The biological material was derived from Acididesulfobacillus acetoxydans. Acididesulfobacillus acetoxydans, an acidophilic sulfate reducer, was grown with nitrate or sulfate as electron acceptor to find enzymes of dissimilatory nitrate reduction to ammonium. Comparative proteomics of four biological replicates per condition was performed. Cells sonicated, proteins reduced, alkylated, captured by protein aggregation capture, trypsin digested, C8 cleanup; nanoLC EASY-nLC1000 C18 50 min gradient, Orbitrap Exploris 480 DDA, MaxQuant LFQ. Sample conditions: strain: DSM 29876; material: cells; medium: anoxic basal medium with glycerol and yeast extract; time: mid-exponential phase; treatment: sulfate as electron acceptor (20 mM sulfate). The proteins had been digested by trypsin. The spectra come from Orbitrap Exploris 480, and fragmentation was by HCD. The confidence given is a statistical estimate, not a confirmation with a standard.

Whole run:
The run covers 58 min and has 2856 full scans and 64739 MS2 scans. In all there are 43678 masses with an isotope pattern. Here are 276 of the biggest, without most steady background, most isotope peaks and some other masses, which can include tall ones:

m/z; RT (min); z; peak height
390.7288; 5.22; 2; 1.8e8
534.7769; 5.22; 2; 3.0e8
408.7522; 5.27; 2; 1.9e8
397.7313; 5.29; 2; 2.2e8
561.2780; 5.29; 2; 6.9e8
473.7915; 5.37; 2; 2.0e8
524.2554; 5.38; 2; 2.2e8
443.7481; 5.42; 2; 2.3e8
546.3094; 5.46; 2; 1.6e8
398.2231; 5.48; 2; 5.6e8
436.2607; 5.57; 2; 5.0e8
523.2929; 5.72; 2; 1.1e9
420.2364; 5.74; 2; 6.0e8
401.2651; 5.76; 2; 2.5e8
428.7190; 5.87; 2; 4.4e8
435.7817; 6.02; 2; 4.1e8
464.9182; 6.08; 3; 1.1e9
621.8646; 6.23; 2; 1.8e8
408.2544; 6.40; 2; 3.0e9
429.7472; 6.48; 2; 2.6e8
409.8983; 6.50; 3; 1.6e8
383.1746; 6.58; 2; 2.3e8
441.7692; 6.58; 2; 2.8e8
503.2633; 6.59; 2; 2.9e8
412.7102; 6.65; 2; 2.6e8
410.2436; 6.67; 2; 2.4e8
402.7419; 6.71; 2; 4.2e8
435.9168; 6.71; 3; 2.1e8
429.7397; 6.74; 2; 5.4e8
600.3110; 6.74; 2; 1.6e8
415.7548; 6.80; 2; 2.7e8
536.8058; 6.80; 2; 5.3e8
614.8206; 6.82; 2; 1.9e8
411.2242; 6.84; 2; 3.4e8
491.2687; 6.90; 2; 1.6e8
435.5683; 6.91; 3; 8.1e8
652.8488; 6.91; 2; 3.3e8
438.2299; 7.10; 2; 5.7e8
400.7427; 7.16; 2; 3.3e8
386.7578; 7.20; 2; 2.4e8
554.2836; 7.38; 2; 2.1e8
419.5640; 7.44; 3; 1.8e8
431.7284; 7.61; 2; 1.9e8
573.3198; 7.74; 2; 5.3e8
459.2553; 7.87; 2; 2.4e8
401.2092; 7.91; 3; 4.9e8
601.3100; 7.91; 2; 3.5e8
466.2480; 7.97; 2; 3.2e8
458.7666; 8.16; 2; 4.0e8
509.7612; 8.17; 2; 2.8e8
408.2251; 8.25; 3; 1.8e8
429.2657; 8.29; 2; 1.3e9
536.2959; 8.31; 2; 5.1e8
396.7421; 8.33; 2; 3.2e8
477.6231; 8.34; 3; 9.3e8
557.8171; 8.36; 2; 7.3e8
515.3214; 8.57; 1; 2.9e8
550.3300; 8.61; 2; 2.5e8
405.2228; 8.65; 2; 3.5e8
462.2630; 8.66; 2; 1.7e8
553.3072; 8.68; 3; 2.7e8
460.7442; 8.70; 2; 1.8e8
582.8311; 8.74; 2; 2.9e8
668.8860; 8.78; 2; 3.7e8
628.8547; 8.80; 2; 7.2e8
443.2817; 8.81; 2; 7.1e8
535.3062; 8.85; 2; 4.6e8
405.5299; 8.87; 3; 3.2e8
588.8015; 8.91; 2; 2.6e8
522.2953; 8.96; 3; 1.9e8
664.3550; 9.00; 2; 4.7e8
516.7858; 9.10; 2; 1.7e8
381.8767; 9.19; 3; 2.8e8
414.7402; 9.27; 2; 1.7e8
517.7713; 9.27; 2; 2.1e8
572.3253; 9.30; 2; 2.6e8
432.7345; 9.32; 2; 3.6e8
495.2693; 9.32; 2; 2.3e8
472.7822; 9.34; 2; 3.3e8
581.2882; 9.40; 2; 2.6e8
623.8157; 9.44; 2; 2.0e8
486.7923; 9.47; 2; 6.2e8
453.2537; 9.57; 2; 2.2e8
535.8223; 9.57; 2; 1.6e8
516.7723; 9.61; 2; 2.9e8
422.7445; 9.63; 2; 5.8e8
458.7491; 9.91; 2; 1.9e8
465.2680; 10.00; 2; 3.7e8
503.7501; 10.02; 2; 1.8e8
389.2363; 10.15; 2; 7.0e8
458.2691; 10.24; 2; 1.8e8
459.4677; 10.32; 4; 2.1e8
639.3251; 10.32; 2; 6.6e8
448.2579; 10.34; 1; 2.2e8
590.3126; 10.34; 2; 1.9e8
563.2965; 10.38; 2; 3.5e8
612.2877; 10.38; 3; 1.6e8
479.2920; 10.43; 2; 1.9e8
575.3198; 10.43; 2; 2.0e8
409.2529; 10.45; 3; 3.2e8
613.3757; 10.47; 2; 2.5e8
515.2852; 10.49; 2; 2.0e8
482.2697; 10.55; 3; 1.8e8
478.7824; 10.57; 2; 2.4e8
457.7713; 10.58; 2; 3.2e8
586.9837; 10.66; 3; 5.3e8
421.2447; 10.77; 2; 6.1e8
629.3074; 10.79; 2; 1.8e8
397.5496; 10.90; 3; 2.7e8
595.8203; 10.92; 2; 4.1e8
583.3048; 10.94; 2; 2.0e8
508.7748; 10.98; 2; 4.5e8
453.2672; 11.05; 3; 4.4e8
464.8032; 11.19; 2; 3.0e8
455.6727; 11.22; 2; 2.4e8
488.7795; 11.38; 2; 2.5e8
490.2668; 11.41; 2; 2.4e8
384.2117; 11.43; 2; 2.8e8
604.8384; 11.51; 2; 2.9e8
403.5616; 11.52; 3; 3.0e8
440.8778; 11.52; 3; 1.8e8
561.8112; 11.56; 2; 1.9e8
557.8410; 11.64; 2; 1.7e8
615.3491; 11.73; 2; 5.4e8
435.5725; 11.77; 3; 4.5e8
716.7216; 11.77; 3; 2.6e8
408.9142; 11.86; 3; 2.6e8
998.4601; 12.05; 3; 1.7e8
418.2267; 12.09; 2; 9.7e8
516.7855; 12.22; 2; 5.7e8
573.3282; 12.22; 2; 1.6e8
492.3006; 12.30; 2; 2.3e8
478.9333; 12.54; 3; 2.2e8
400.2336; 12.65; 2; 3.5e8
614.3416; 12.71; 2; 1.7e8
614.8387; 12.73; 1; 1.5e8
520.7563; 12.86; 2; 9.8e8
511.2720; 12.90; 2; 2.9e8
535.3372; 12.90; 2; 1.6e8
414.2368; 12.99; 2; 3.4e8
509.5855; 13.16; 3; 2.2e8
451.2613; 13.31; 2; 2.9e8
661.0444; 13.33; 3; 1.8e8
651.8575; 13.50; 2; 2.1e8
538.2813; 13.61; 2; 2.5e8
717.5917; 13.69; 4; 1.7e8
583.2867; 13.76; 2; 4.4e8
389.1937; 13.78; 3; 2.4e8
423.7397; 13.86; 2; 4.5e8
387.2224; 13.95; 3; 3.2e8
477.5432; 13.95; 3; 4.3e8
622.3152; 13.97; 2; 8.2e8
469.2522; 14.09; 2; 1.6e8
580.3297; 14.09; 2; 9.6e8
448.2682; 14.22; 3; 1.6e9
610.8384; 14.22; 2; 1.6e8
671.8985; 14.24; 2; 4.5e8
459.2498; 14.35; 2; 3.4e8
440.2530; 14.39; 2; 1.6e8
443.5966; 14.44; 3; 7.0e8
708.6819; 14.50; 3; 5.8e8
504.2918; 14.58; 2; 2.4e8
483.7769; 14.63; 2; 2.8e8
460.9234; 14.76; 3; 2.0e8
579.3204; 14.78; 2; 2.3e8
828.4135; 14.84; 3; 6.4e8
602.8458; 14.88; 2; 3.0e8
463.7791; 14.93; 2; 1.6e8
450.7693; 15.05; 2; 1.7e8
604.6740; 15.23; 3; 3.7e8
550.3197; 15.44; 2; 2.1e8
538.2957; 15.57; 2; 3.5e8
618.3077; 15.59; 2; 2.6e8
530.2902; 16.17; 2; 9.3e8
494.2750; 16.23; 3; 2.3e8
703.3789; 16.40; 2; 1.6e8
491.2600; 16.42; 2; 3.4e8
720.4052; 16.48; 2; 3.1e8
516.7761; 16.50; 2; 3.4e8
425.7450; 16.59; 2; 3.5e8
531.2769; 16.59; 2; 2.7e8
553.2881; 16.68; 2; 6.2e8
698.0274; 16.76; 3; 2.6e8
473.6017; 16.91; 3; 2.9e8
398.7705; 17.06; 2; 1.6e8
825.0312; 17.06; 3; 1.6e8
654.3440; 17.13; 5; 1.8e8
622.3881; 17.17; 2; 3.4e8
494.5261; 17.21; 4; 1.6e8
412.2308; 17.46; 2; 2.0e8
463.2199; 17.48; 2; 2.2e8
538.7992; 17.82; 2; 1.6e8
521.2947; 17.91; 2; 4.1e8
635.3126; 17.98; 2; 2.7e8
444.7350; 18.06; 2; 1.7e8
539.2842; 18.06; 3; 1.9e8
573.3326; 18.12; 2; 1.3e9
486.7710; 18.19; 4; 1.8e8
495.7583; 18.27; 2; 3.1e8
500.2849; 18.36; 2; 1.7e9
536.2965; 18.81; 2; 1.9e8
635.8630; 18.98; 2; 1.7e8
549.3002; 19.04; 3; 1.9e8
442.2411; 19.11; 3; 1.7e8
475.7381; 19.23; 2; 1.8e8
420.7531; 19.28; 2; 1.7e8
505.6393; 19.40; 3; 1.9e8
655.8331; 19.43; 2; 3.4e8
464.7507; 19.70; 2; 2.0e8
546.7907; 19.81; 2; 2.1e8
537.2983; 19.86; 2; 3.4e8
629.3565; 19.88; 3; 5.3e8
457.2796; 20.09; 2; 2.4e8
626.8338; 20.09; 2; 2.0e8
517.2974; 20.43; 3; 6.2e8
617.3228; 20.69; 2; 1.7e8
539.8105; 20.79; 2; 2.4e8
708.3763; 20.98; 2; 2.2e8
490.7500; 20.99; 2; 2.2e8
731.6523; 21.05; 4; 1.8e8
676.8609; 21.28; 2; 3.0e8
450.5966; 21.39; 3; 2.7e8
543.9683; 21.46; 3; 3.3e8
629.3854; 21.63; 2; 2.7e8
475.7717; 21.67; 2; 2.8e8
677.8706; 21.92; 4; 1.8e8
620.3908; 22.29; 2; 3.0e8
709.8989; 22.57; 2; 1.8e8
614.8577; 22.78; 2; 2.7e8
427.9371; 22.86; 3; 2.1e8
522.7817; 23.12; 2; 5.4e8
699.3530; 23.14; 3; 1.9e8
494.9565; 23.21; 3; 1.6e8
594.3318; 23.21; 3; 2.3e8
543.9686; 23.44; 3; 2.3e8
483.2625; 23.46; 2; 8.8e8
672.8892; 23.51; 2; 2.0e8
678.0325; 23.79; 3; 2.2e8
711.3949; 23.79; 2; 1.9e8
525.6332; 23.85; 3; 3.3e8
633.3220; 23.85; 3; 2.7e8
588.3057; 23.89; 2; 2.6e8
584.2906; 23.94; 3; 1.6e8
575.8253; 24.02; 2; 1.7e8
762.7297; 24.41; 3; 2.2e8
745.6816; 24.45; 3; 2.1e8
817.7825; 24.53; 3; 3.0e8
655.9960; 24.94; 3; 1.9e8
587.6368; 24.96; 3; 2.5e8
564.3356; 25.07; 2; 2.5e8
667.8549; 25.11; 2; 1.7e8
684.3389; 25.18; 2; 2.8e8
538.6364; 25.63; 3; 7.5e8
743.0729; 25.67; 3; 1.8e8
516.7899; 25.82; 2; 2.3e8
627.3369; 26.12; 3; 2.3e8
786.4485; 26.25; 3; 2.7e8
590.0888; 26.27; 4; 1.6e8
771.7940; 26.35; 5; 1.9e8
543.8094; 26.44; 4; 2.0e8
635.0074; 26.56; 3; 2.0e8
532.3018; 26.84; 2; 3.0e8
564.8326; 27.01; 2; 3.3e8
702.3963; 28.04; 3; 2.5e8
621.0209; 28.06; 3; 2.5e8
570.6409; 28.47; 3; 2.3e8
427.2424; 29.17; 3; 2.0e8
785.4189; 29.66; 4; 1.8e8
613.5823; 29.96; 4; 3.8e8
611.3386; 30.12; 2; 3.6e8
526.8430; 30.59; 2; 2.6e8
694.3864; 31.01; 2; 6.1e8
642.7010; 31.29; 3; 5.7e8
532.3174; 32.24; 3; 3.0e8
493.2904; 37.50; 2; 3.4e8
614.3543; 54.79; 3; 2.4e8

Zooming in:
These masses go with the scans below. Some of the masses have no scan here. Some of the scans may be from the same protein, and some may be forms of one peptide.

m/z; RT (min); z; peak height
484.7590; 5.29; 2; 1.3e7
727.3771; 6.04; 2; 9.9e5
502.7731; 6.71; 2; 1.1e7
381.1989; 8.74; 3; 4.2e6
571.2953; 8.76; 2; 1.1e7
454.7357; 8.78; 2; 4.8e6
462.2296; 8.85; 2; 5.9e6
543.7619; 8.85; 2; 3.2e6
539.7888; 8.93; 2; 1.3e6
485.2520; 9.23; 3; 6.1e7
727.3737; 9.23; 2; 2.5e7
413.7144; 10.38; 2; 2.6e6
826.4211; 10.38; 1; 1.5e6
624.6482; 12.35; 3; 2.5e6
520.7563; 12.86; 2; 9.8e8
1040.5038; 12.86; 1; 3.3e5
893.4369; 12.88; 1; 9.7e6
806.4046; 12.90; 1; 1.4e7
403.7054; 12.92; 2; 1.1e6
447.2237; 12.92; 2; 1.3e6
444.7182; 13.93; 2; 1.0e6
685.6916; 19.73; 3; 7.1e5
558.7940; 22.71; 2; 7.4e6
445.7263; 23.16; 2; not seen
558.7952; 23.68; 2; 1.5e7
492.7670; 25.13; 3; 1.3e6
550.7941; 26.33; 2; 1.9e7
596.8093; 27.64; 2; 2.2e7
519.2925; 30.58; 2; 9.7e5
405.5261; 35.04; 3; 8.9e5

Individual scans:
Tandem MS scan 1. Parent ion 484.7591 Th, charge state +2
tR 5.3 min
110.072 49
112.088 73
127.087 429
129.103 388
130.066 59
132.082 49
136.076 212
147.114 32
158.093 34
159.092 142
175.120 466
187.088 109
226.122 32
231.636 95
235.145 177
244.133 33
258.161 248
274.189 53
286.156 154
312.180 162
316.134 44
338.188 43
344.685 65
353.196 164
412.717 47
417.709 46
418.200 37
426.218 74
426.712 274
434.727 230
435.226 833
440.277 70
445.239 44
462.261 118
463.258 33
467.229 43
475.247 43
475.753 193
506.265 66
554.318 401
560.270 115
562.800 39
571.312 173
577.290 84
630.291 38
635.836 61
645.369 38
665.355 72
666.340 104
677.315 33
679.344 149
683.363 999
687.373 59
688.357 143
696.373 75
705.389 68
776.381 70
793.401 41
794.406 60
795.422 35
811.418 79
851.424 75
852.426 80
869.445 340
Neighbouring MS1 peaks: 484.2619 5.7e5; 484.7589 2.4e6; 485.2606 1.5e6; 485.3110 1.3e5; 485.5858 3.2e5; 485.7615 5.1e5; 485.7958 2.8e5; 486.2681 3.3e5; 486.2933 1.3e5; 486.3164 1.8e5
Ion assignments: 110.072 immonium H; 112.088 immonium R-NH3; 158.093 y1-NH3; 159.092 immonium W; 175.120 y1; 258.161 a2; 286.156 b2; 312.180 y2; 426.218 y6-H2O++; 426.712 y6-NH3++; 435.226 y6++; 440.277 y3; 475.753 precursor-H2O++; 554.318 y4; 665.355 y5-H2O; 666.340 y5-NH3; 683.363 y5; 776.381 b6-H2O; 794.406 b6; 851.424 y6-H2O; 852.426 y6-NH3; 869.445 y6
Proposed peptide: VWENKHR 99%

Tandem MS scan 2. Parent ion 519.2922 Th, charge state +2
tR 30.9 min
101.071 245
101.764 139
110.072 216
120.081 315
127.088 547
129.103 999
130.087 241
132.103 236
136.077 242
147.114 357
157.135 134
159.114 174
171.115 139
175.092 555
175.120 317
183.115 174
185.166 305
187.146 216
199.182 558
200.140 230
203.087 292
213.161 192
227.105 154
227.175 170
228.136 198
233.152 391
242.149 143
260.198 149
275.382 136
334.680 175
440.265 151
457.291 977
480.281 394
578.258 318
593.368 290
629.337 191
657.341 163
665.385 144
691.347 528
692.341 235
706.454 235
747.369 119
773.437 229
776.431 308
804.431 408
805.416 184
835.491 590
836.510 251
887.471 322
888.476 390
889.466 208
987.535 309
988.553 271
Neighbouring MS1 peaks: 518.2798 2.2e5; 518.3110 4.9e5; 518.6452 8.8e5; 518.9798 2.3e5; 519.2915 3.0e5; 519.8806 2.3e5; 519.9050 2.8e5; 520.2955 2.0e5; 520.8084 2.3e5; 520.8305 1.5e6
Ion assignments: 129.103 y1-H2O; 130.087 y1-NH3; 136.077 immonium Y; 147.114 y1; 175.092 a2; 203.087 b2; 260.198 y2; 480.281 y4; 593.368 y5; 706.454 y6; 835.491 y7
Proposed peptide: AMELIGYLK 99%

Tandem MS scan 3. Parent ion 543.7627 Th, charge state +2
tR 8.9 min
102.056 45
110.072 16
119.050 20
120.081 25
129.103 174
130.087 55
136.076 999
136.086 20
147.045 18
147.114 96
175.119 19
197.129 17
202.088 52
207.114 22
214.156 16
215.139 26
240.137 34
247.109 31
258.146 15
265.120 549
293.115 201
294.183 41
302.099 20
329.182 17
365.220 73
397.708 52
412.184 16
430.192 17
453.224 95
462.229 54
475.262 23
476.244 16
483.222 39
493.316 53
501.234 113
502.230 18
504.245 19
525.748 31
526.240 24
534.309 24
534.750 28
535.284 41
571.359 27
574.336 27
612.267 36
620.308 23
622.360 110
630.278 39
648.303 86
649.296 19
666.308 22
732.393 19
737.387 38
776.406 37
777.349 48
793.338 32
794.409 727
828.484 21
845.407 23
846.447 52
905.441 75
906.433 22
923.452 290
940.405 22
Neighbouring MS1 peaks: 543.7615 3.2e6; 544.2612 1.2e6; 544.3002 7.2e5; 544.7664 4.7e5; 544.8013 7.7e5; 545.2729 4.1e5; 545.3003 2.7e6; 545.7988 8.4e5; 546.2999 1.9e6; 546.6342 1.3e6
Ion assignments: 102.056 immonium E; 120.081 immonium F; 129.103 y1-H2O; 130.087 y1-NH3; 136.076 immonium Y; 147.114 y1; 240.137 internal-EK-H2O; 258.146 internal-EK; 265.120 a2; 293.115 b2; 294.183 y2; 302.099 internal-EGD; 329.182 internal-EKA; 365.220 y3; 397.708 y7++; 430.192 internal-GDEK; 453.224 y8-H2O++; 462.229 y8++; 493.316 y4; 622.360 y5; 737.387 y6; 793.338 b7; 794.409 y7; 905.441 y8-H2O; 906.433 y8-NH3; 923.452 y8; 940.405 b8
Proposed peptide: YEGDEKAFK 99%

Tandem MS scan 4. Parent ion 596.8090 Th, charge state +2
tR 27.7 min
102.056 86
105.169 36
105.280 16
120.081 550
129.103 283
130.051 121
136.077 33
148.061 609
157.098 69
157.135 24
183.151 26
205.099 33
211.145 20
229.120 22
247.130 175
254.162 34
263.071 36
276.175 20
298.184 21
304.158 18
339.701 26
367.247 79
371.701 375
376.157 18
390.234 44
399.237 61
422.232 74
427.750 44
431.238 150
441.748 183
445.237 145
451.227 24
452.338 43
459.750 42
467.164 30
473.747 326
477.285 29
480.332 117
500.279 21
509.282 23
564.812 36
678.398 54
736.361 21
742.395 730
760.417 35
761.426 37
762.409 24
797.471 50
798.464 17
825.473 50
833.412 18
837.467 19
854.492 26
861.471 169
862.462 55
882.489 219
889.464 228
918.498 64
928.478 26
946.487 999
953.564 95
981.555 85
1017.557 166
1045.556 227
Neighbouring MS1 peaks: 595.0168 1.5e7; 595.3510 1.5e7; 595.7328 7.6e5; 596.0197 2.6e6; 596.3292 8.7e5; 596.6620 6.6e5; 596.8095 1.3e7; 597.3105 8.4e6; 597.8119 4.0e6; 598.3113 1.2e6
Ion assignments: 102.056 immonium E; 120.081 immonium F; 129.103 internal-GV-CO; 130.051 y1-H2O; 148.061 y1; 157.098 internal-GV; 183.151 internal-PI-CO; 205.099 internal-FG; 211.145 internal-PI; 229.120 y2-H2O; 247.130 y2; 254.162 b2; 263.071 internal-DM(+15.99); 298.184 b5++; 367.247 b3; 371.701 b6++; 376.157 internal-IDM(+15.99); 445.237 b7++; 452.338 a4; 467.164 internal-DM(+15.99)FG; 473.747 b8++; 480.332 b4; 564.812 precursor-CH4SO++; 678.398 b6-CH4SO; 742.395 b6; 861.471 a7; 882.489 b8-CH4SO; 889.464 b7; 918.498 a8; 928.478 b8-H2O; 946.487 b8; 981.555 b9-CH4SO; 1017.557 a9; 1045.556 b9
Proposed peptide: RPIIDM(+15.99)FGVE 99%

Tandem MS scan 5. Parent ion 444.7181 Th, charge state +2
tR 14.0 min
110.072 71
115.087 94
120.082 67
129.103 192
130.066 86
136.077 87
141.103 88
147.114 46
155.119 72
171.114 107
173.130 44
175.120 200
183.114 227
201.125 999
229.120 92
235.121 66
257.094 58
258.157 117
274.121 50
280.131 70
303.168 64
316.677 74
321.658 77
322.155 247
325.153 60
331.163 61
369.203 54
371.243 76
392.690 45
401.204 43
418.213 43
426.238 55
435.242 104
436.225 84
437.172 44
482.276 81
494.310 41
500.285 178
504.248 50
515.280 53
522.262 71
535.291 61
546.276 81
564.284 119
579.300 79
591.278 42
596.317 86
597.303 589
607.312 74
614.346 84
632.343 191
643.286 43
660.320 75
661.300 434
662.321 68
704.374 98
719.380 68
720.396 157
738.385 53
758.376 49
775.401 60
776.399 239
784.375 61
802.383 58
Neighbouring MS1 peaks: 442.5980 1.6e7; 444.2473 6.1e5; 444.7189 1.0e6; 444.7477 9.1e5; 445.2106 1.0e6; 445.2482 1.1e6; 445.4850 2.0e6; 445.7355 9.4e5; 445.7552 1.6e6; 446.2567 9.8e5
Ion assignments: 175.120 y1; 201.125 a2; 229.120 b2; 258.157 y2-CH4SO; 321.658 y5-H2O++; 322.155 y2; 325.153 b3-H2O; 371.243 y3-CH4SO; 418.213 y3-NH3; 435.242 y3; 437.172 b4-NH3; 482.276 y4-CH4SO; 546.276 y4; 596.317 y5-CH4SO; 643.286 y5-NH3; 660.320 y5
Proposed peptide: DLNE(-18.01)LM(+15.99)R 65%; D(-18.01)LNELM(+15.99)R 10%
Same sequence; the site is what is uncertain.

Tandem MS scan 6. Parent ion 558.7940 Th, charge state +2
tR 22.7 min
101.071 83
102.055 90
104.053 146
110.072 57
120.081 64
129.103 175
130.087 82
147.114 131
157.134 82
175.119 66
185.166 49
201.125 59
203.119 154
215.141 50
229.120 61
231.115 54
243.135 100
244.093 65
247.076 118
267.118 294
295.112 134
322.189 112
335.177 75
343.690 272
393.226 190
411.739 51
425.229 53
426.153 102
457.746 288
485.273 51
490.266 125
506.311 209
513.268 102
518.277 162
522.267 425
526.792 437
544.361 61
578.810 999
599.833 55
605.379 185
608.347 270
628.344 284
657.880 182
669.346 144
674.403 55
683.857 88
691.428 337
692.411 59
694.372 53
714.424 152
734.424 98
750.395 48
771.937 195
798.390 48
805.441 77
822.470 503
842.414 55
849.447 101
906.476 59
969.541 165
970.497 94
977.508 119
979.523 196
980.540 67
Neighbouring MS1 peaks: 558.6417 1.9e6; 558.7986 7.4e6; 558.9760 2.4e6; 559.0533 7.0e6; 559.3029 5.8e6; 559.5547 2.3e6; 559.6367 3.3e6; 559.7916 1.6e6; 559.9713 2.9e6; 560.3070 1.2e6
Ion assignments: 101.071 immonium Q; 104.053 immonium M; 120.081 immonium F; 129.103 y1-H2O; 130.087 y1-NH3; 147.114 y1; 231.115 b2-CH4SO; 267.118 a2; 295.112 b2; 411.739 y6++; 426.153 b3; 485.273 y7++; 526.792 precursor-CH4SO++; 544.361 y4; 674.403 y5-NH3; 691.428 y5; 805.441 y6-NH3; 822.470 y6; 842.414 b6; 906.476 b7-CH4SO; 969.541 y7
Proposed peptide: M(+15.99)FMFRLQK 99%
Probably mixed in: AIHALVEDQVLEVEPGRNSR, charge 4, m/z 558.80; its peaks: 175.119 y1; 322.189 b3; 393.226 b4; 506.311 b5; 605.379 b6; 734.424 b7; 849.447 b8; 977.508 b9

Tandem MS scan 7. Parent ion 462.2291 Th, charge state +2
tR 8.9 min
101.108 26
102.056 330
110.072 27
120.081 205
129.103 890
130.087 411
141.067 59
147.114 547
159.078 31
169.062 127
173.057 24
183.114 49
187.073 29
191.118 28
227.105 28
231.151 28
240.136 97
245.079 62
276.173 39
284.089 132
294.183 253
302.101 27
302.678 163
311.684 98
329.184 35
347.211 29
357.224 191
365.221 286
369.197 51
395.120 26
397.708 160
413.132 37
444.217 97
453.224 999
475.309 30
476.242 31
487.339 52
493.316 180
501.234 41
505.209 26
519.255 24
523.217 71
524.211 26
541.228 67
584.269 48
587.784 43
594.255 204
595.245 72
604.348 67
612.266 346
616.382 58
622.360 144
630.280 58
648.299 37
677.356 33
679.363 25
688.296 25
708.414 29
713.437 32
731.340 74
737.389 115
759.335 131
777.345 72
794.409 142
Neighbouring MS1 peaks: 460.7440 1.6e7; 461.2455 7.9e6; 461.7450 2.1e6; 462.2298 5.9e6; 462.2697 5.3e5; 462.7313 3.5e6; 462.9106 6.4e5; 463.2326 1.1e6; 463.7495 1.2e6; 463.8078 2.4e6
Compared with scan 3, the neutral mass is about 163.07 Da lighter. The two peak together, so the shorter may have broken off the longer in the ion source. The peaks in common include that scan's y1, y2, y3, y4, y5, y6, y7 and y7++. Moved by the same mass: scan 3's b7 to 630.280 (b6 here), b8 to 777.345 (b7 here).
Ion assignments: 101.108 immonium K; 102.056 a1; 120.081 immonium F; 129.103 y1-H2O; 130.087 y1-NH3; 147.114 y1; 159.078 a2; 169.062 b2-H2O; 173.057 internal-GD; 187.073 b2; 245.079 internal-DE; 276.173 y2-H2O; 284.089 b3-H2O; 294.183 y2; 302.101 b3; 302.678 y5-H2O++; 311.684 y5++; 329.184 internal-EKA; 347.211 y3-H2O; 365.221 y3; 369.197 y6++; 397.708 y7++; 413.132 b4-H2O; 453.224 precursor-H2O++; 475.309 y4-H2O; 493.316 y4; 541.228 b5-H2O; 604.348 y5-H2O; 612.266 b6-H2O; 622.360 y5; 630.280 b6; 737.389 y6; 759.335 b7-H2O; 777.345 b7; 794.409 y7
Proposed peptide: EGDEKAFK 99%

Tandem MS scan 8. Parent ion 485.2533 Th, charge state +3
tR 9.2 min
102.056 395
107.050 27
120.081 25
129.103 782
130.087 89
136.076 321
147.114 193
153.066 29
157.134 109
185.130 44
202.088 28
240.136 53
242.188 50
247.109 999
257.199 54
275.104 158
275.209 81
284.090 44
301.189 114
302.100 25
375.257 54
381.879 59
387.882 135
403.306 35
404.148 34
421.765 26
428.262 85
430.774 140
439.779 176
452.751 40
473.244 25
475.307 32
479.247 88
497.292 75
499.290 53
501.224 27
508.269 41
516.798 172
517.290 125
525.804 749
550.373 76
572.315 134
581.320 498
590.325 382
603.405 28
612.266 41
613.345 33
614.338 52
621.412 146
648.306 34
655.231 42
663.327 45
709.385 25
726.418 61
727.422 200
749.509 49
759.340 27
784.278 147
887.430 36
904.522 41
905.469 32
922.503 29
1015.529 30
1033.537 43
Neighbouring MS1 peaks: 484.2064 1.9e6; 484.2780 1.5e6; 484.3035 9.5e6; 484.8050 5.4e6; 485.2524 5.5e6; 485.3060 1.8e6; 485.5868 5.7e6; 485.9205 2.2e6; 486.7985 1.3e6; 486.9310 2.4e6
Ion assignments: 102.056 immonium E; 120.081 immonium F; 129.103 y1-H2O; 130.087 y1-NH3; 136.076 immonium Y; 147.114 y1; 247.109 a2; 257.199 y2-H2O; 275.104 b2; 275.209 y2; 284.090 internal-EGD-H2O; 302.100 internal-EGD; 375.257 y6++; 403.306 y3; 404.148 b3; 430.774 y7-H2O++; 439.779 y7++; 475.307 internal-KAFK; 479.247 precursor-H2O+++; 497.292 y8++; 516.798 y9-H2O++; 517.290 y9-NH3++; 525.804 y9++; 550.373 y4; 581.320 y10-H2O++; 590.325 y10++; 621.412 y5; 749.509 y6
Proposed peptide: (-17.03)-QYEGDEKAFKKK 99%

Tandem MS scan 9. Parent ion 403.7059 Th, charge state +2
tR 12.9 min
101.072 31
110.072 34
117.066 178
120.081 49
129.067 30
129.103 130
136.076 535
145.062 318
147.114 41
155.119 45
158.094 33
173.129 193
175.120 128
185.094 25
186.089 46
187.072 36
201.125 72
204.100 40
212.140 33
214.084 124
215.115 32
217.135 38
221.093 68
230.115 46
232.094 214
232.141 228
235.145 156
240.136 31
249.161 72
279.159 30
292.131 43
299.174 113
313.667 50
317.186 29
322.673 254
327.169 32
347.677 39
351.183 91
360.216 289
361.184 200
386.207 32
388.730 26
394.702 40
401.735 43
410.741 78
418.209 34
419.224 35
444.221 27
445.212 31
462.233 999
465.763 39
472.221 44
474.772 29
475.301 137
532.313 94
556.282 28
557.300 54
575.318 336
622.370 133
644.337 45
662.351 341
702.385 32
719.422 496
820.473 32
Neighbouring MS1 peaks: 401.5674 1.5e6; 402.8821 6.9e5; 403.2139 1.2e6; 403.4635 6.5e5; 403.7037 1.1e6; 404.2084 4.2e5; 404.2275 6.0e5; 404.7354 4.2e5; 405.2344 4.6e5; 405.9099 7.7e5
Ion assignments: 117.066 a2; 145.062 b2; 158.094 y1-NH3; 173.129 internal-SL-CO; 175.120 y1; 187.072 internal-EG; 201.125 internal-SL; 204.100 a3; 214.084 b3-H2O; 215.115 y2-NH3; 232.094 b3; 232.141 y2; 279.159 y5-H2O++; 322.673 y6-H2O++; 327.169 b4-H2O; 351.183 y7-H2O++; 361.184 y3; 394.702 precursor-H2O++; 444.221 y4-H2O; 445.212 y4-NH3; 462.233 y4; 575.318 y5; 644.337 y6-H2O; 662.351 y6
Proposed peptide: SGSLTEGR 99%

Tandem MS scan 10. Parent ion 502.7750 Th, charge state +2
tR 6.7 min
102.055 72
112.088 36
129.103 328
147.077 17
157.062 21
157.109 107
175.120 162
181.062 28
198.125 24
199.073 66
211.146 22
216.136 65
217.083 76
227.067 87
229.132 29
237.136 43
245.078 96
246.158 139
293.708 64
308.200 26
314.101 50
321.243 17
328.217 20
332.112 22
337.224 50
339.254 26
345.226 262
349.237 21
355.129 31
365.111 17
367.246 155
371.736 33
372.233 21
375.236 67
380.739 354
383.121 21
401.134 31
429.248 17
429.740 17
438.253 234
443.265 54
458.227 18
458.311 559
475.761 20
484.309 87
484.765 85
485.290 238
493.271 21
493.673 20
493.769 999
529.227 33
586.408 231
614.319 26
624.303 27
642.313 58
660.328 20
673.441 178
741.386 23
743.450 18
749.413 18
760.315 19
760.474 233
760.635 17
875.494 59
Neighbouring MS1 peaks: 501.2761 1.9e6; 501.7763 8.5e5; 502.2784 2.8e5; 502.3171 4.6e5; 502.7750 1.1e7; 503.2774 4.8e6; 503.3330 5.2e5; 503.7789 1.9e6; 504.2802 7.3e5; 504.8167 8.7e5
Ion assignments: 102.055 a1; 112.088 immonium R-NH3; 157.109 y1-H2O; 175.120 y1; 198.125 internal-SK-H2O; 216.136 internal-SK; 217.083 a2; 227.067 b2-H2O; 229.132 y2-NH3; 245.078 b2; 246.158 y2; 293.708 y5++; 314.101 b3-H2O; 328.217 y6-H2O++; 332.112 b3; 337.224 y6++; 345.226 y3; 371.736 y7-H2O++; 380.739 y7++; 401.134 b4-H2O; 429.248 y8-H2O++; 429.740 y8-NH3++; 438.253 y8++; 458.311 y4; 493.769 precursor-H2O++; 529.227 b5-H2O; 586.408 y5; 642.313 b6-H2O; 660.328 b6; 673.441 y6; 741.386 b7-H2O; 743.450 y7-NH3; 760.474 y7; 875.494 y8
Proposed peptide: EDSSKLVAR 99%

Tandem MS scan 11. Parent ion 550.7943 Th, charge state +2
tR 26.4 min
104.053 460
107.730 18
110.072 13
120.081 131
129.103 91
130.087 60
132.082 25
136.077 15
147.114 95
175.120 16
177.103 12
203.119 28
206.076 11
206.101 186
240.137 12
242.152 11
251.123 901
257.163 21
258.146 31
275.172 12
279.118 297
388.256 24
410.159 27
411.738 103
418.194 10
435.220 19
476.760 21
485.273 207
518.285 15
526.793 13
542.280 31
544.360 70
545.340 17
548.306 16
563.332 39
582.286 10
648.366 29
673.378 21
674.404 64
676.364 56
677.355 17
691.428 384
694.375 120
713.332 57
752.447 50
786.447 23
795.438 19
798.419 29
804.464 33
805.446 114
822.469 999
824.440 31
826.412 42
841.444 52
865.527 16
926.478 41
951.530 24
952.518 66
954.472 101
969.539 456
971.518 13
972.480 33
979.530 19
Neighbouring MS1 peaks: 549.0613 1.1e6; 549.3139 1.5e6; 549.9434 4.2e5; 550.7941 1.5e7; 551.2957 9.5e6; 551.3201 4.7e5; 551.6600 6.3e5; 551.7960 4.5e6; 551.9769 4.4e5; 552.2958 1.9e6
Compared with scan 6, the neutral mass is about 16.00 Da lighter. Recurring here: that scan's y1, y4, y5, y6, y6++, y7 and y7++. Shifted by that mass: scan 6's b2 to 279.118, b3 to 410.159, b6 to 826.412.
Ion assignments: 104.053 immonium M; 120.081 immonium F; 129.103 y1-H2O; 130.087 y1-NH3; 147.114 y1; 242.152 internal-LQ; 251.123 a2; 257.163 y2-H2O; 258.146 y2-NH3; 275.172 y2; 279.118 b2; 388.256 y3; 410.159 b3; 411.738 y6++; 435.220 internal-MFR; 476.760 y7-NH3++; 485.273 y7++; 542.280 precursor-NH3++; 544.360 y4; 548.306 internal-MFRL; 582.286 internal-FMFR; 674.404 y5-NH3; 691.428 y5; 713.332 b5; 798.419 a6; 805.446 y6-NH3; 822.469 y6; 826.412 b6; 926.478 a7; 952.518 y7-NH3; 954.472 b7; 969.539 y7
Proposed peptide: MFMFRLQK 99%

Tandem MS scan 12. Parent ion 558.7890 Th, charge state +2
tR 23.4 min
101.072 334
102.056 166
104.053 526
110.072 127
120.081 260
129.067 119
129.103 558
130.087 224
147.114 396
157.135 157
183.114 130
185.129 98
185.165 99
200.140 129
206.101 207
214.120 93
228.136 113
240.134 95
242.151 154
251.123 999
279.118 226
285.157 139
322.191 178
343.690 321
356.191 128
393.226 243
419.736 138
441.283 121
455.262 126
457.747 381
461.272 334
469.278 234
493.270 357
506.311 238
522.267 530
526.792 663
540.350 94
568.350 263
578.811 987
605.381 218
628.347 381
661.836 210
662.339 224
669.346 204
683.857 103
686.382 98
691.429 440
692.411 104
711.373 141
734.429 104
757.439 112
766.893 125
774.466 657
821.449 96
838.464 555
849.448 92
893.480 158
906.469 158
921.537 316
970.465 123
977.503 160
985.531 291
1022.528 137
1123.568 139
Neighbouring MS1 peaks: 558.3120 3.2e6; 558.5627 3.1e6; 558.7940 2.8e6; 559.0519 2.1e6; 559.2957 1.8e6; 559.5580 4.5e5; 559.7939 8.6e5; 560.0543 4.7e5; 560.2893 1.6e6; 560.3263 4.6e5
Against scan 11, the neutral mass is about 15.99 Da heavier. The peaks in common include that scan's b2, y1 and y5. Shifted by that mass, divided by the ion's charge: scan 11's b7 to 970.465, y6 to 838.464, y6++ to 419.736, y7 to 985.531, y7++ to 493.270.
Ion assignments: 101.072 immonium Q; 104.053 immonium M; 120.081 immonium F; 129.103 y1-H2O; 130.087 y1-NH3; 147.114 y1; 251.123 a2; 279.118 b2; 419.736 y6++; 461.272 y7-CH4SO++; 493.270 y7++; 526.792 precursor-CH4SO++; 691.429 y5; 774.466 y6-CH4SO; 838.464 y6; 906.469 b7-CH4SO; 921.537 y7-CH4SO; 970.465 b7; 985.531 y7
Proposed peptide: MFM(+15.99)FRLQK 98%
Probably mixed in: LAGGVAVIQVGAATETEMKEKK, charge 4, m/z 558.31; its peaks: 185.129 b2; 242.151 b3; 469.278 b6; 568.350 b7; 893.480 y7; 1022.528 y8; 1123.568 y9

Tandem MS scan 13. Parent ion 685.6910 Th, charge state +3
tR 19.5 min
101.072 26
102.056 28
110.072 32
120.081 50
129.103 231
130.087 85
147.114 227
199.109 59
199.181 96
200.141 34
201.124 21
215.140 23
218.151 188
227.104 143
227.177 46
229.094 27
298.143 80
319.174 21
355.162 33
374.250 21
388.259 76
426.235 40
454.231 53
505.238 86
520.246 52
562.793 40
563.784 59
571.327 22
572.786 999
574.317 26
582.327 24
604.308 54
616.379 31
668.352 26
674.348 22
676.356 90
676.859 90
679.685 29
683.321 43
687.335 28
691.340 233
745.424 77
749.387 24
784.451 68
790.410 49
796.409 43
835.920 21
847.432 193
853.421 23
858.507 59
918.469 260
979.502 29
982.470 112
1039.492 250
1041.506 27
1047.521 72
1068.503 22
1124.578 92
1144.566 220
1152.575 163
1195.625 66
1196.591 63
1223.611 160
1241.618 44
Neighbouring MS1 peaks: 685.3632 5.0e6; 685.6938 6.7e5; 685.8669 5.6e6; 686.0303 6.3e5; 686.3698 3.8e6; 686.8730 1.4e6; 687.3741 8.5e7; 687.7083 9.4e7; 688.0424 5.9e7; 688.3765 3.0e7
Ion assignments: 101.072 immonium Q; 102.056 immonium E; 110.072 immonium H; 120.081 immonium F; 129.103 y1-H2O; 130.087 y1-NH3; 147.114 y1; 676.356 b12-NH3++; 676.859 b12-NH3++ M+1; 679.685 precursor-H2O+++; 687.335 y6; 790.410 b14++
Proposed peptide: SAVKFILEHNTQPNVDDK 60%
Probably mixed in: LLPEAGVSVGESGR, charge 2, m/z 685.87; its peaks: 227.177 b2; 319.174 y3; 505.238 y5; 604.308 y6; 691.340 y7; 847.432 y9; 918.469 y10; 1144.566 y12

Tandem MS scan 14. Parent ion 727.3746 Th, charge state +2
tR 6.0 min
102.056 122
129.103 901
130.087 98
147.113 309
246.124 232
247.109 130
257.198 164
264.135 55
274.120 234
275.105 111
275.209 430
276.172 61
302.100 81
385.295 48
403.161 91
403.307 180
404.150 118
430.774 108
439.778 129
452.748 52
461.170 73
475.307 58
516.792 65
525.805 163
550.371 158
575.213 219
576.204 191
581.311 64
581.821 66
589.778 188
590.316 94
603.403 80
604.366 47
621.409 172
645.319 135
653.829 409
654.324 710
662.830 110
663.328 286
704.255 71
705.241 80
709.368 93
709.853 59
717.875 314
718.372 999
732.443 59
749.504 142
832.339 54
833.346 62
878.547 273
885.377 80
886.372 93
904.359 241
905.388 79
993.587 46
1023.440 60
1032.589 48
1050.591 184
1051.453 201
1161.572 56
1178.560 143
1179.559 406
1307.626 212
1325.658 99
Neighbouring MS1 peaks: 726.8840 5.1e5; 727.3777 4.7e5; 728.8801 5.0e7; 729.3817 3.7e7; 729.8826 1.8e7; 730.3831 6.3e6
The same neutral mass as scan 8, in a different charge state, but 3 min earlier. The peaks in common include that scan's y2, y3, y4, y5, y6, y7++, y9++ and y10++.
Ion assignments: 102.056 immonium E; 129.103 y1-H2O; 130.087 y1-NH3; 147.113 y1; 247.109 a2; 257.198 y2-H2O; 275.105 b2; 275.209 y2; 276.172 internal-FK; 302.100 internal-EGD; 385.295 y3-H2O; 403.307 y3; 404.150 b3; 430.774 y7-H2O++; 439.778 y7++; 461.170 b4; 475.307 internal-KAFK; 516.792 y9-H2O++; 525.805 y9++; 550.371 y4; 576.204 b5; 581.311 y10-H2O++; 581.821 y10-NH3++; 590.316 y10++; 621.409 y5; 645.319 b11-H2O++; 654.324 b11++; 663.328 y11-NH3++; 705.241 b6; 718.372 precursor-H2O++; 749.504 y6; 833.346 b7; 878.547 y7; 886.372 b8-H2O; 904.359 b8; 993.587 y8; 1032.589 y9-H2O; 1050.591 y9; 1051.453 b9; 1179.559 b10; 1307.626 b11; 1325.658 y11-NH3
Proposed peptide: (-17.03)-QYEGDEKAFKKK 99%

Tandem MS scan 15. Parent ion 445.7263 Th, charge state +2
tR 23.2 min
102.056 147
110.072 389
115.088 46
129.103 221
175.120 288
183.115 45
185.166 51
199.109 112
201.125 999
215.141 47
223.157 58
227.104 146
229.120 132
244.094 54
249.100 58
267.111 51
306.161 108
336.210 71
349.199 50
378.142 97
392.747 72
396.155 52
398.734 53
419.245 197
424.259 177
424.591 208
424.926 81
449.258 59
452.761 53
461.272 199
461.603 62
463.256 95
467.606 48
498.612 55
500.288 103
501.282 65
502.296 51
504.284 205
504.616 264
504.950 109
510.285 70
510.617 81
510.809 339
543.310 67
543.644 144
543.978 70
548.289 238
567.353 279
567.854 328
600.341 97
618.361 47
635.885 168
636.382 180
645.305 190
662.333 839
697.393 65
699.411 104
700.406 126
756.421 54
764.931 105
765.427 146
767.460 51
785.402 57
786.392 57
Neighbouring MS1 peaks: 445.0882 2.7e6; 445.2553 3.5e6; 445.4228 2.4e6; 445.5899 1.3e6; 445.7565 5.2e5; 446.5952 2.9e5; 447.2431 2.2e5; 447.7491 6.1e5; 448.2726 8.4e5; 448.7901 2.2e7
Ion assignments: 102.056 immonium E; 175.120 y1; 201.125 a2; 229.120 b2; 306.161 y2; 419.245 y3; 548.289 y4; 645.305 y5-NH3; 662.333 y5
Proposed peptide: DLNELMR 95%

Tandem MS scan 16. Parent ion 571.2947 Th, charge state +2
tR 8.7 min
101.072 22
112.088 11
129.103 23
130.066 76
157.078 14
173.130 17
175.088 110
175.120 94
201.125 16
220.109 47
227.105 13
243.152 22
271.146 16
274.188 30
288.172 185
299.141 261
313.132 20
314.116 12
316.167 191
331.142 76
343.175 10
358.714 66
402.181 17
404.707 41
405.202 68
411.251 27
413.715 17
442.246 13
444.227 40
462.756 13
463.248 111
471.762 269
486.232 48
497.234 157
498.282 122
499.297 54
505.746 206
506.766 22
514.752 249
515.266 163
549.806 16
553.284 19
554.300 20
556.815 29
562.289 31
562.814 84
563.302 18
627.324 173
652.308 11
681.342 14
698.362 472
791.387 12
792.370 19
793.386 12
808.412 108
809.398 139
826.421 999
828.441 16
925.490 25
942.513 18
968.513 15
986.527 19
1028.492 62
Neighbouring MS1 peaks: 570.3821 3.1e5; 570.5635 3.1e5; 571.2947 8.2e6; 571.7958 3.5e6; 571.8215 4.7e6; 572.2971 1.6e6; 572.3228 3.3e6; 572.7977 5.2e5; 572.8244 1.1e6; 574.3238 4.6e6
Ion assignments: 101.072 immonium Q; 112.088 immonium R-NH3; 175.120 y1; 274.188 y2; 288.172 a2; 316.167 b2; 331.142 internal-W(+15.99)Q; 402.181 internal-W(+15.99)QA; 404.707 y7-H2O++; 405.202 y7-NH3++; 411.251 y3; 413.715 y7++; 444.227 b3; 498.282 y4; 505.746 y8-H2O++; 514.752 y8++; 515.266 b4; 562.289 precursor-H2O++; 627.324 y5; 681.342 y6-NH3; 698.362 y6; 808.412 y7-H2O; 809.398 y7-NH3; 826.421 y7; 1028.492 y8
Proposed peptide: IW(+15.99)QAESHVR 90%

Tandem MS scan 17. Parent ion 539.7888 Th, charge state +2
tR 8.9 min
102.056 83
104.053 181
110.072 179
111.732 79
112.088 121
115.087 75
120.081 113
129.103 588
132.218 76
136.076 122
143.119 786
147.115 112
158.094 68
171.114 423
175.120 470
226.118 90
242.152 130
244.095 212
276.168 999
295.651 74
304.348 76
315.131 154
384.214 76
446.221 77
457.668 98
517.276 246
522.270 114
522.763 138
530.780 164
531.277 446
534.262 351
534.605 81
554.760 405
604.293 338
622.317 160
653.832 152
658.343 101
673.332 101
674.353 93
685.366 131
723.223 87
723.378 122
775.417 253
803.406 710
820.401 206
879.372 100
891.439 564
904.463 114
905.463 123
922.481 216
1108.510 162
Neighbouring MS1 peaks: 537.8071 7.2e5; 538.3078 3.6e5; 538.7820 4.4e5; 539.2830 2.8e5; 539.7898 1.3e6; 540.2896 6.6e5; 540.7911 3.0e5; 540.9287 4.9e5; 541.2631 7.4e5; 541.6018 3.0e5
Ion assignments: 102.056 immonium E; 112.088 immonium R-NH3; 120.081 immonium F; 143.119 a2; 158.094 y1-NH3; 171.114 b2; 175.120 y1; 242.152 b3; 276.168 y2; 446.221 y7-NH3++; 530.780 precursor-H2O++; 531.277 precursor-NH3++; 534.262 y4; 673.332 y5-NH3; 674.353 b6; 775.417 a7; 803.406 b7; 820.401 y6-NH3; 891.439 y7-NH3; 904.463 b8; 905.463 b8 M+1
Proposed peptide: AVAFREETR 99%

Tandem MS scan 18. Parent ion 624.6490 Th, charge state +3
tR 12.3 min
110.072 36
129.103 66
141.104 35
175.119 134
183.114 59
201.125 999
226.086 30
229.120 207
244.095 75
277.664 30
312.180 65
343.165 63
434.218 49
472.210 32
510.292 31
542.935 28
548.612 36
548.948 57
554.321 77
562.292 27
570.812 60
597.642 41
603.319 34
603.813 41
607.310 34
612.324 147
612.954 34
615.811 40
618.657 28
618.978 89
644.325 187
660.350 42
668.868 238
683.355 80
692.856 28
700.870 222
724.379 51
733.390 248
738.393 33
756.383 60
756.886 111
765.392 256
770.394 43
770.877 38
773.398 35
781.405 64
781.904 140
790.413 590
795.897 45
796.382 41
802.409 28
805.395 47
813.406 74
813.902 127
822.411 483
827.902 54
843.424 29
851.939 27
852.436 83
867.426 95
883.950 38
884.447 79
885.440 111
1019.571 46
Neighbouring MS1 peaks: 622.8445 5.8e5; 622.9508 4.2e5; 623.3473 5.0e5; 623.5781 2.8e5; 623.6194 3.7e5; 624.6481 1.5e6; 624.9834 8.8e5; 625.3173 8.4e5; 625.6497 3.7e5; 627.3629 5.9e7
Relative to scan 1, this peptide measures about 903.42 Da heavier. The peaks in common include that scan's y1, y2, y4 and y5.
Ion assignments: 110.072 immonium H; 175.119 y1; 201.125 a2; 226.086 internal-NE-H2O; 229.120 b2; 244.095 internal-NE; 277.664 y4++; 312.180 y2; 343.165 b3; 434.218 y6-H2O++; 472.210 b4; 548.612 y12+++; 548.948 y12+++ M+1; 554.321 y4; 562.292 y8-NH3++; 570.812 y8++; 603.319 precursor-CH4SO+++; 612.324 y9-CH4SO++; 618.657 precursor-H2O+++; 618.978 precursor-NH3+++; 644.325 y9++; 668.868 y10-CH4SO++; 683.355 y5; 700.870 y10++; 733.390 y11-CH4SO++; 756.383 y11-H2O++; 756.886 y11-NH3++; 765.392 y11++; 790.413 y12-CH4SO++; 813.406 y12-H2O++; 813.902 y12-NH3++; 822.411 y12++; 867.426 y6-H2O; 885.440 y6
Proposed peptide: DLNELM(+15.99)RVW(+15.99)ENKHR 90%

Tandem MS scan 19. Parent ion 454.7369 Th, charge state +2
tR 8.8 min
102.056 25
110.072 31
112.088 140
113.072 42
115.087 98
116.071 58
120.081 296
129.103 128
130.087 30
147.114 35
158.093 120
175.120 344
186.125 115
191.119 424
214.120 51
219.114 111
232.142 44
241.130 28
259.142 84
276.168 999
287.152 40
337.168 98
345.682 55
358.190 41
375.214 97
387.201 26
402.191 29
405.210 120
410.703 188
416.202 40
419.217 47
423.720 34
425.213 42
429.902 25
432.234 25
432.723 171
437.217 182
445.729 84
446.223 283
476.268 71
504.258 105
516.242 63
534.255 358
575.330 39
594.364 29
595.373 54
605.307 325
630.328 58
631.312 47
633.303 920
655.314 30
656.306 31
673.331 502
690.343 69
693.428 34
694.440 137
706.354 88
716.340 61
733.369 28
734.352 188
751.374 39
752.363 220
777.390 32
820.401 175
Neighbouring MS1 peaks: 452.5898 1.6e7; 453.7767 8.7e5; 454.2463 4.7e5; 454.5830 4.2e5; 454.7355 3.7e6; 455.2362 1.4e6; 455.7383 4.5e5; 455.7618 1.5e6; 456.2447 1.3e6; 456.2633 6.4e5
Against scan 17, this peptide measures about 170.10 Da lighter. Recurring here: scan 17's y1, y2 and y4. Moved by the same mass: scan 17's b6 to 504.258 (b4 here), b7 to 633.303 (b5 here), b8 to 734.352 (b6 here).
Ion assignments: 102.056 immonium E; 112.088 immonium R-NH3; 120.081 immonium F; 158.093 y1-NH3; 175.120 y1; 191.119 a2; 219.114 b2; 259.142 y2-NH3; 276.168 y2; 337.168 y5-NH3++; 345.682 y5++; 358.190 b3-NH3; 375.214 b3; 387.201 y3-H2O; 405.210 y3; 410.703 y6-NH3++; 419.217 y6++; 445.729 precursor-H2O++; 446.223 precursor-NH3++; 504.258 b4; 516.242 y4-H2O; 534.255 y4; 605.307 a5; 633.303 b5; 673.331 y5-NH3; 706.354 a6; 716.340 b6-H2O; 734.352 b6; 820.401 y6-NH3
Proposed peptide: AFREETR 99%

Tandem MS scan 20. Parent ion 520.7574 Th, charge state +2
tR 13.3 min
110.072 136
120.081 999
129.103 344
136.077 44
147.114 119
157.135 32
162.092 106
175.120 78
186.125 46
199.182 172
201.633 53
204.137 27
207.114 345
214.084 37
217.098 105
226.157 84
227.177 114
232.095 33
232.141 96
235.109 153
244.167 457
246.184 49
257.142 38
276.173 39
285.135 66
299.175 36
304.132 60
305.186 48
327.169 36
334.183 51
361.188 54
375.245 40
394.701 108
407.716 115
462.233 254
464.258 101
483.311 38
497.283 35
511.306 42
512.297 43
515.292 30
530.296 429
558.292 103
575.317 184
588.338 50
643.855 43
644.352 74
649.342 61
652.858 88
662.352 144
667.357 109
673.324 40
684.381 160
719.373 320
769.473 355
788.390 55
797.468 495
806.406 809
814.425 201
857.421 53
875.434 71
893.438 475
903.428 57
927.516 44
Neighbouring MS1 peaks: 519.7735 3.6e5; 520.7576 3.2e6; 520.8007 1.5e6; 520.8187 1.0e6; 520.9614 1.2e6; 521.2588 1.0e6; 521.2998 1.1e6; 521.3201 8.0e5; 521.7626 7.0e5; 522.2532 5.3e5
Compared with scan 9, this peptide measures about 234.10 Da heavier. Shared peaks include that scan's y1, y2, y3, y4, y5 and y6.
Ion assignments: 120.081 immonium F; 175.120 y1; 207.114 a2; 214.084 internal-SSG-H2O; 217.098 b2-H2O; 232.095 internal-SSG; 232.141 y2; 235.109 b2; 304.132 b3-H2O; 361.188 y3; 394.701 y8-H2O++; 462.233 y4; 558.292 y5-NH3; 575.317 y5; 662.352 y6; 719.373 y7; 788.390 y8-H2O; 806.406 y8; 875.434 y9-H2O; 893.438 y9
Proposed peptide: FSSGSLTEGR 99%
Probably mixed in: LLFHPQTGK, charge 2, m/z 520.80; its peaks: 147.114 y1; 204.137 y2; 227.177 b2; 305.186 y3; 511.306 b4; 530.296 y5; 667.357 y6; 814.425 y7; 927.516 y8

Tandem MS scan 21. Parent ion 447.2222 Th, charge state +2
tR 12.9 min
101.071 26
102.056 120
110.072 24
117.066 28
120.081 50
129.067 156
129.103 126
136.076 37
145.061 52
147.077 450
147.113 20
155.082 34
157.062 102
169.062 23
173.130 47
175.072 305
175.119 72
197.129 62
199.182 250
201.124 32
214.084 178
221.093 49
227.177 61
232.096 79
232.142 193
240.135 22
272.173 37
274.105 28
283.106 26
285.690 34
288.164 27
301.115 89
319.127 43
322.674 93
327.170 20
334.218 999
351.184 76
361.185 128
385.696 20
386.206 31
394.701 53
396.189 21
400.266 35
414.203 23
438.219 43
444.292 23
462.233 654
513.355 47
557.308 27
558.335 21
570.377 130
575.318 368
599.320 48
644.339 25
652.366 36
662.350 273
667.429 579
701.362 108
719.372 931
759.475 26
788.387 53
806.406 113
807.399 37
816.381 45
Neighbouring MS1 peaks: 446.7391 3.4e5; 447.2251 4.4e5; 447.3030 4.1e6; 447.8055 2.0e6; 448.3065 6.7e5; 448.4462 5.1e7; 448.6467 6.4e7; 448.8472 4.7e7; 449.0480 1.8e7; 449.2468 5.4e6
Relative to scan 9, the neutral mass is about 87.03 Da heavier. The two peak together, so the shorter may have broken off the longer in the ion source. The peaks in common include scan 9's y1, y2, y3, y4, y5 and y6. Shifted by that mass: that scan's b2 to 232.096 (b3 here), b3 to 319.127 (b4 here).
Ion assignments: 102.056 immonium E; 117.066 internal-SG-CO; 145.061 internal-SG; 147.077 a2; 157.062 b2-H2O; 173.130 internal-SL-CO; 175.072 b2; 175.119 y1; 201.124 internal-SL; 214.084 b3-H2O; 232.096 b3; 232.142 y2; 288.164 y5++; 301.115 b4-H2O; 319.127 b4; 322.674 y6-H2O++; 351.184 y7-H2O++; 361.185 y3; 394.701 y8-H2O++; 414.203 b5-H2O; 438.219 precursor-H2O++; 462.233 y4; 557.308 y5-H2O; 575.318 y5; 644.339 y6-H2O; 662.350 y6; 701.362 y7-H2O; 719.372 y7; 788.387 y8-H2O; 806.406 y8
Proposed peptide: SSGSLTEGR 99%

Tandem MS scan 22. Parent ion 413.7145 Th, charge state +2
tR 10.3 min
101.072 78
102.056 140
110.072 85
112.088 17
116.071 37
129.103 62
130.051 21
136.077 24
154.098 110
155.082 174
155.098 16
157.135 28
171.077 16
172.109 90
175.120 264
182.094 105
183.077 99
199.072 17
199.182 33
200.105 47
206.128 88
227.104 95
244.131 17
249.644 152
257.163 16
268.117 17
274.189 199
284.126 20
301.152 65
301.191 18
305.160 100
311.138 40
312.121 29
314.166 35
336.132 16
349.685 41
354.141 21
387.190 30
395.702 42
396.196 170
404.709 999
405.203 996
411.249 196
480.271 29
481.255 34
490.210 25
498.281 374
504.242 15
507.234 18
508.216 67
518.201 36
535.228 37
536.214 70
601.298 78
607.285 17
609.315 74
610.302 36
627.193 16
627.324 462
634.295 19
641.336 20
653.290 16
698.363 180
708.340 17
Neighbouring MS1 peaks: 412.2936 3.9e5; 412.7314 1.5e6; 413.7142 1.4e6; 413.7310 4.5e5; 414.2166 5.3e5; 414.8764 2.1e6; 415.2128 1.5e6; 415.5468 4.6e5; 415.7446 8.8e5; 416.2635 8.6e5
Relative to scan 16, this peptide measures about 315.16 Da lighter. Shared peaks include scan 16's y1, y2, y3, y4, y5 and y6. Moved by the same mass: scan 16's b4 to 200.105 (b2 here).
Ion assignments: 101.072 a1; 102.056 immonium E; 110.072 immonium H; 112.088 immonium R-NH3; 172.109 a2; 175.120 y1; 182.094 b2-H2O; 183.077 b2-NH3; 200.105 b2; 249.644 y4++; 257.163 y2-NH3; 268.117 b5-H2O++; 274.189 y2; 301.152 a3; 305.160 y5-H2O++; 311.138 b3-H2O; 312.121 b3-NH3; 314.166 y5++; 336.132 internal-ESH-H2O; 349.685 y6++; 354.141 internal-ESH; 404.709 precursor-H2O++; 405.203 precursor-NH3++; 411.249 y3; 480.271 y4-H2O; 481.255 y4-NH3; 498.281 y4; 535.228 b5-H2O; 536.214 b5-NH3; 609.315 y5-H2O; 610.302 y5-NH3; 627.324 y5; 634.295 b6-H2O; 698.363 y6
Proposed peptide: QAESHVR 99%

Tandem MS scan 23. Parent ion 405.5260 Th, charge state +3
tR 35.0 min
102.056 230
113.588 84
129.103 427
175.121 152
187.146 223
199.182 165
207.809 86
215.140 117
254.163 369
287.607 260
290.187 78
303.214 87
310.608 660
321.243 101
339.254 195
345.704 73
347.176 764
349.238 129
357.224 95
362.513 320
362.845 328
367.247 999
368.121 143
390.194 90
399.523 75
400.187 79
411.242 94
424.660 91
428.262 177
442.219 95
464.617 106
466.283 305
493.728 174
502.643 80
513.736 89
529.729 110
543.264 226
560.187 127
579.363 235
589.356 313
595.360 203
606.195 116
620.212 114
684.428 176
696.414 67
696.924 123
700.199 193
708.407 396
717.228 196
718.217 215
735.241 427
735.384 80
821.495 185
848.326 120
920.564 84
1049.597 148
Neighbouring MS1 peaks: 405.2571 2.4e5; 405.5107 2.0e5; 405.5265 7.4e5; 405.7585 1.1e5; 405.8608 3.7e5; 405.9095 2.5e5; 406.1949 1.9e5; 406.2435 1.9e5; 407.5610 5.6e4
Ion assignments: nothing assigned
Proposed peptide: unknown

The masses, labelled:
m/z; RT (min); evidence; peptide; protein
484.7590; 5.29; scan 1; VWENKHR; Adenylyl-sulfate reductase (A0A8S0XAH9)
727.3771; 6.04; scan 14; (-17.03)-QYEGDEKAFKKK; Adenylyl-sulfate reductase (A0A8S0XAH9)
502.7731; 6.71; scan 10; EDSSKLVAR; Adenylyl-sulfate reductase (A0A8S0XAH9)
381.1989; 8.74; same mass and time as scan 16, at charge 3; IW(+15.99)QAESHVR; Adenylyl-sulfate reductase (A0A8S0XAH9)
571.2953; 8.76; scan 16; IW(+15.99)QAESHVR; Adenylyl-sulfate reductase (A0A8S0XAH9)
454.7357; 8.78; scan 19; AFREETR; Adenylyl-sulfate reductase (A0A8S0XAH9)
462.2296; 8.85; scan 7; EGDEKAFK; Adenylyl-sulfate reductase (A0A8S0XAH9)
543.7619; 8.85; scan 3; YEGDEKAFK; Adenylyl-sulfate reductase (A0A8S0XAH9)
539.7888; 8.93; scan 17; AVAFREETR; Adenylyl-sulfate reductase (A0A8S0XAH9)
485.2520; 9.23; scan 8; (-17.03)-QYEGDEKAFKKK; Adenylyl-sulfate reductase (A0A8S0XAH9)
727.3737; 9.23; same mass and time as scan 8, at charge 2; (-17.03)-QYEGDEKAFKKK; Adenylyl-sulfate reductase (A0A8S0XAH9)
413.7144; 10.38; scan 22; QAESHVR; Adenylyl-sulfate reductase (A0A8S0XAH9)
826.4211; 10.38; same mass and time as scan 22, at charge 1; QAESHVR; Adenylyl-sulfate reductase (A0A8S0XAH9)
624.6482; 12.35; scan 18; DLNELM(+15.99)RVW(+15.99)ENKHR; Adenylyl-sulfate reductase (A0A8S0XAH9)
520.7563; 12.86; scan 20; FSSGSLTEGR; Adenylyl-sulfate reductase (A0A8S0XAH9)
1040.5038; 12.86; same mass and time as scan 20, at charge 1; FSSGSLTEGR; Adenylyl-sulfate reductase (A0A8S0XAH9)
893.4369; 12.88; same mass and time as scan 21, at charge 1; SSGSLTEGR; Adenylyl-sulfate reductase (A0A8S0XAH9)
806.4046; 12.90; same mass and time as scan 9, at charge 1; SGSLTEGR; Adenylyl-sulfate reductase (A0A8S0XAH9)
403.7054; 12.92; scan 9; SGSLTEGR; Adenylyl-sulfate reductase (A0A8S0XAH9)
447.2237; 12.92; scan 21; SSGSLTEGR; Adenylyl-sulfate reductase (A0A8S0XAH9)
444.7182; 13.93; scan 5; DLNE(-18.01)LM(+15.99)R (uncertain); Adenylyl-sulfate reductase (A0A8S0XAH9), if the peptide is right
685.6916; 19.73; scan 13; SAVKFILEHNTQPNVDDK (uncertain); Adenylyl-sulfate reductase (A0A8S0XAH9), if the peptide is right
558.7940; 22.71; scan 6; M(+15.99)FMFRLQK; Adenylyl-sulfate reductase (A0A8S0XAH9)
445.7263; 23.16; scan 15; DLNELMR; Adenylyl-sulfate reductase (A0A8S0XAH9)
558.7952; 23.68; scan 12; MFM(+15.99)FRLQK; Adenylyl-sulfate reductase (A0A8S0XAH9)
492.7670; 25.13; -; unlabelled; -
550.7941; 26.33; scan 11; MFMFRLQK; Adenylyl-sulfate reductase (A0A8S0XAH9)
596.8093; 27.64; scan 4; RPIIDM(+15.99)FGVE; Adenylyl-sulfate reductase (A0A8S0XAH9)
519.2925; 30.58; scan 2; AMELIGYLK; Adenylyl-sulfate reductase (A0A8S0XAH9)
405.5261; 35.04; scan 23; unlabelled; -

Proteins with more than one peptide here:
- Scans 1, 2, 3, 4, 6, 7, 8, 9, 10, 11, 12, 14, 15, 16, 17, 18, 19, 20, 21 and 22: 17 peptides of Adenylyl-sulfate reductase (DEACI_0465, A0A8S0XAH9). These scans cover residues 329-340, 435-444, 503-510, 533-582 and 620-629 of its 629 residues. Scans 5 and 13 may belong here too.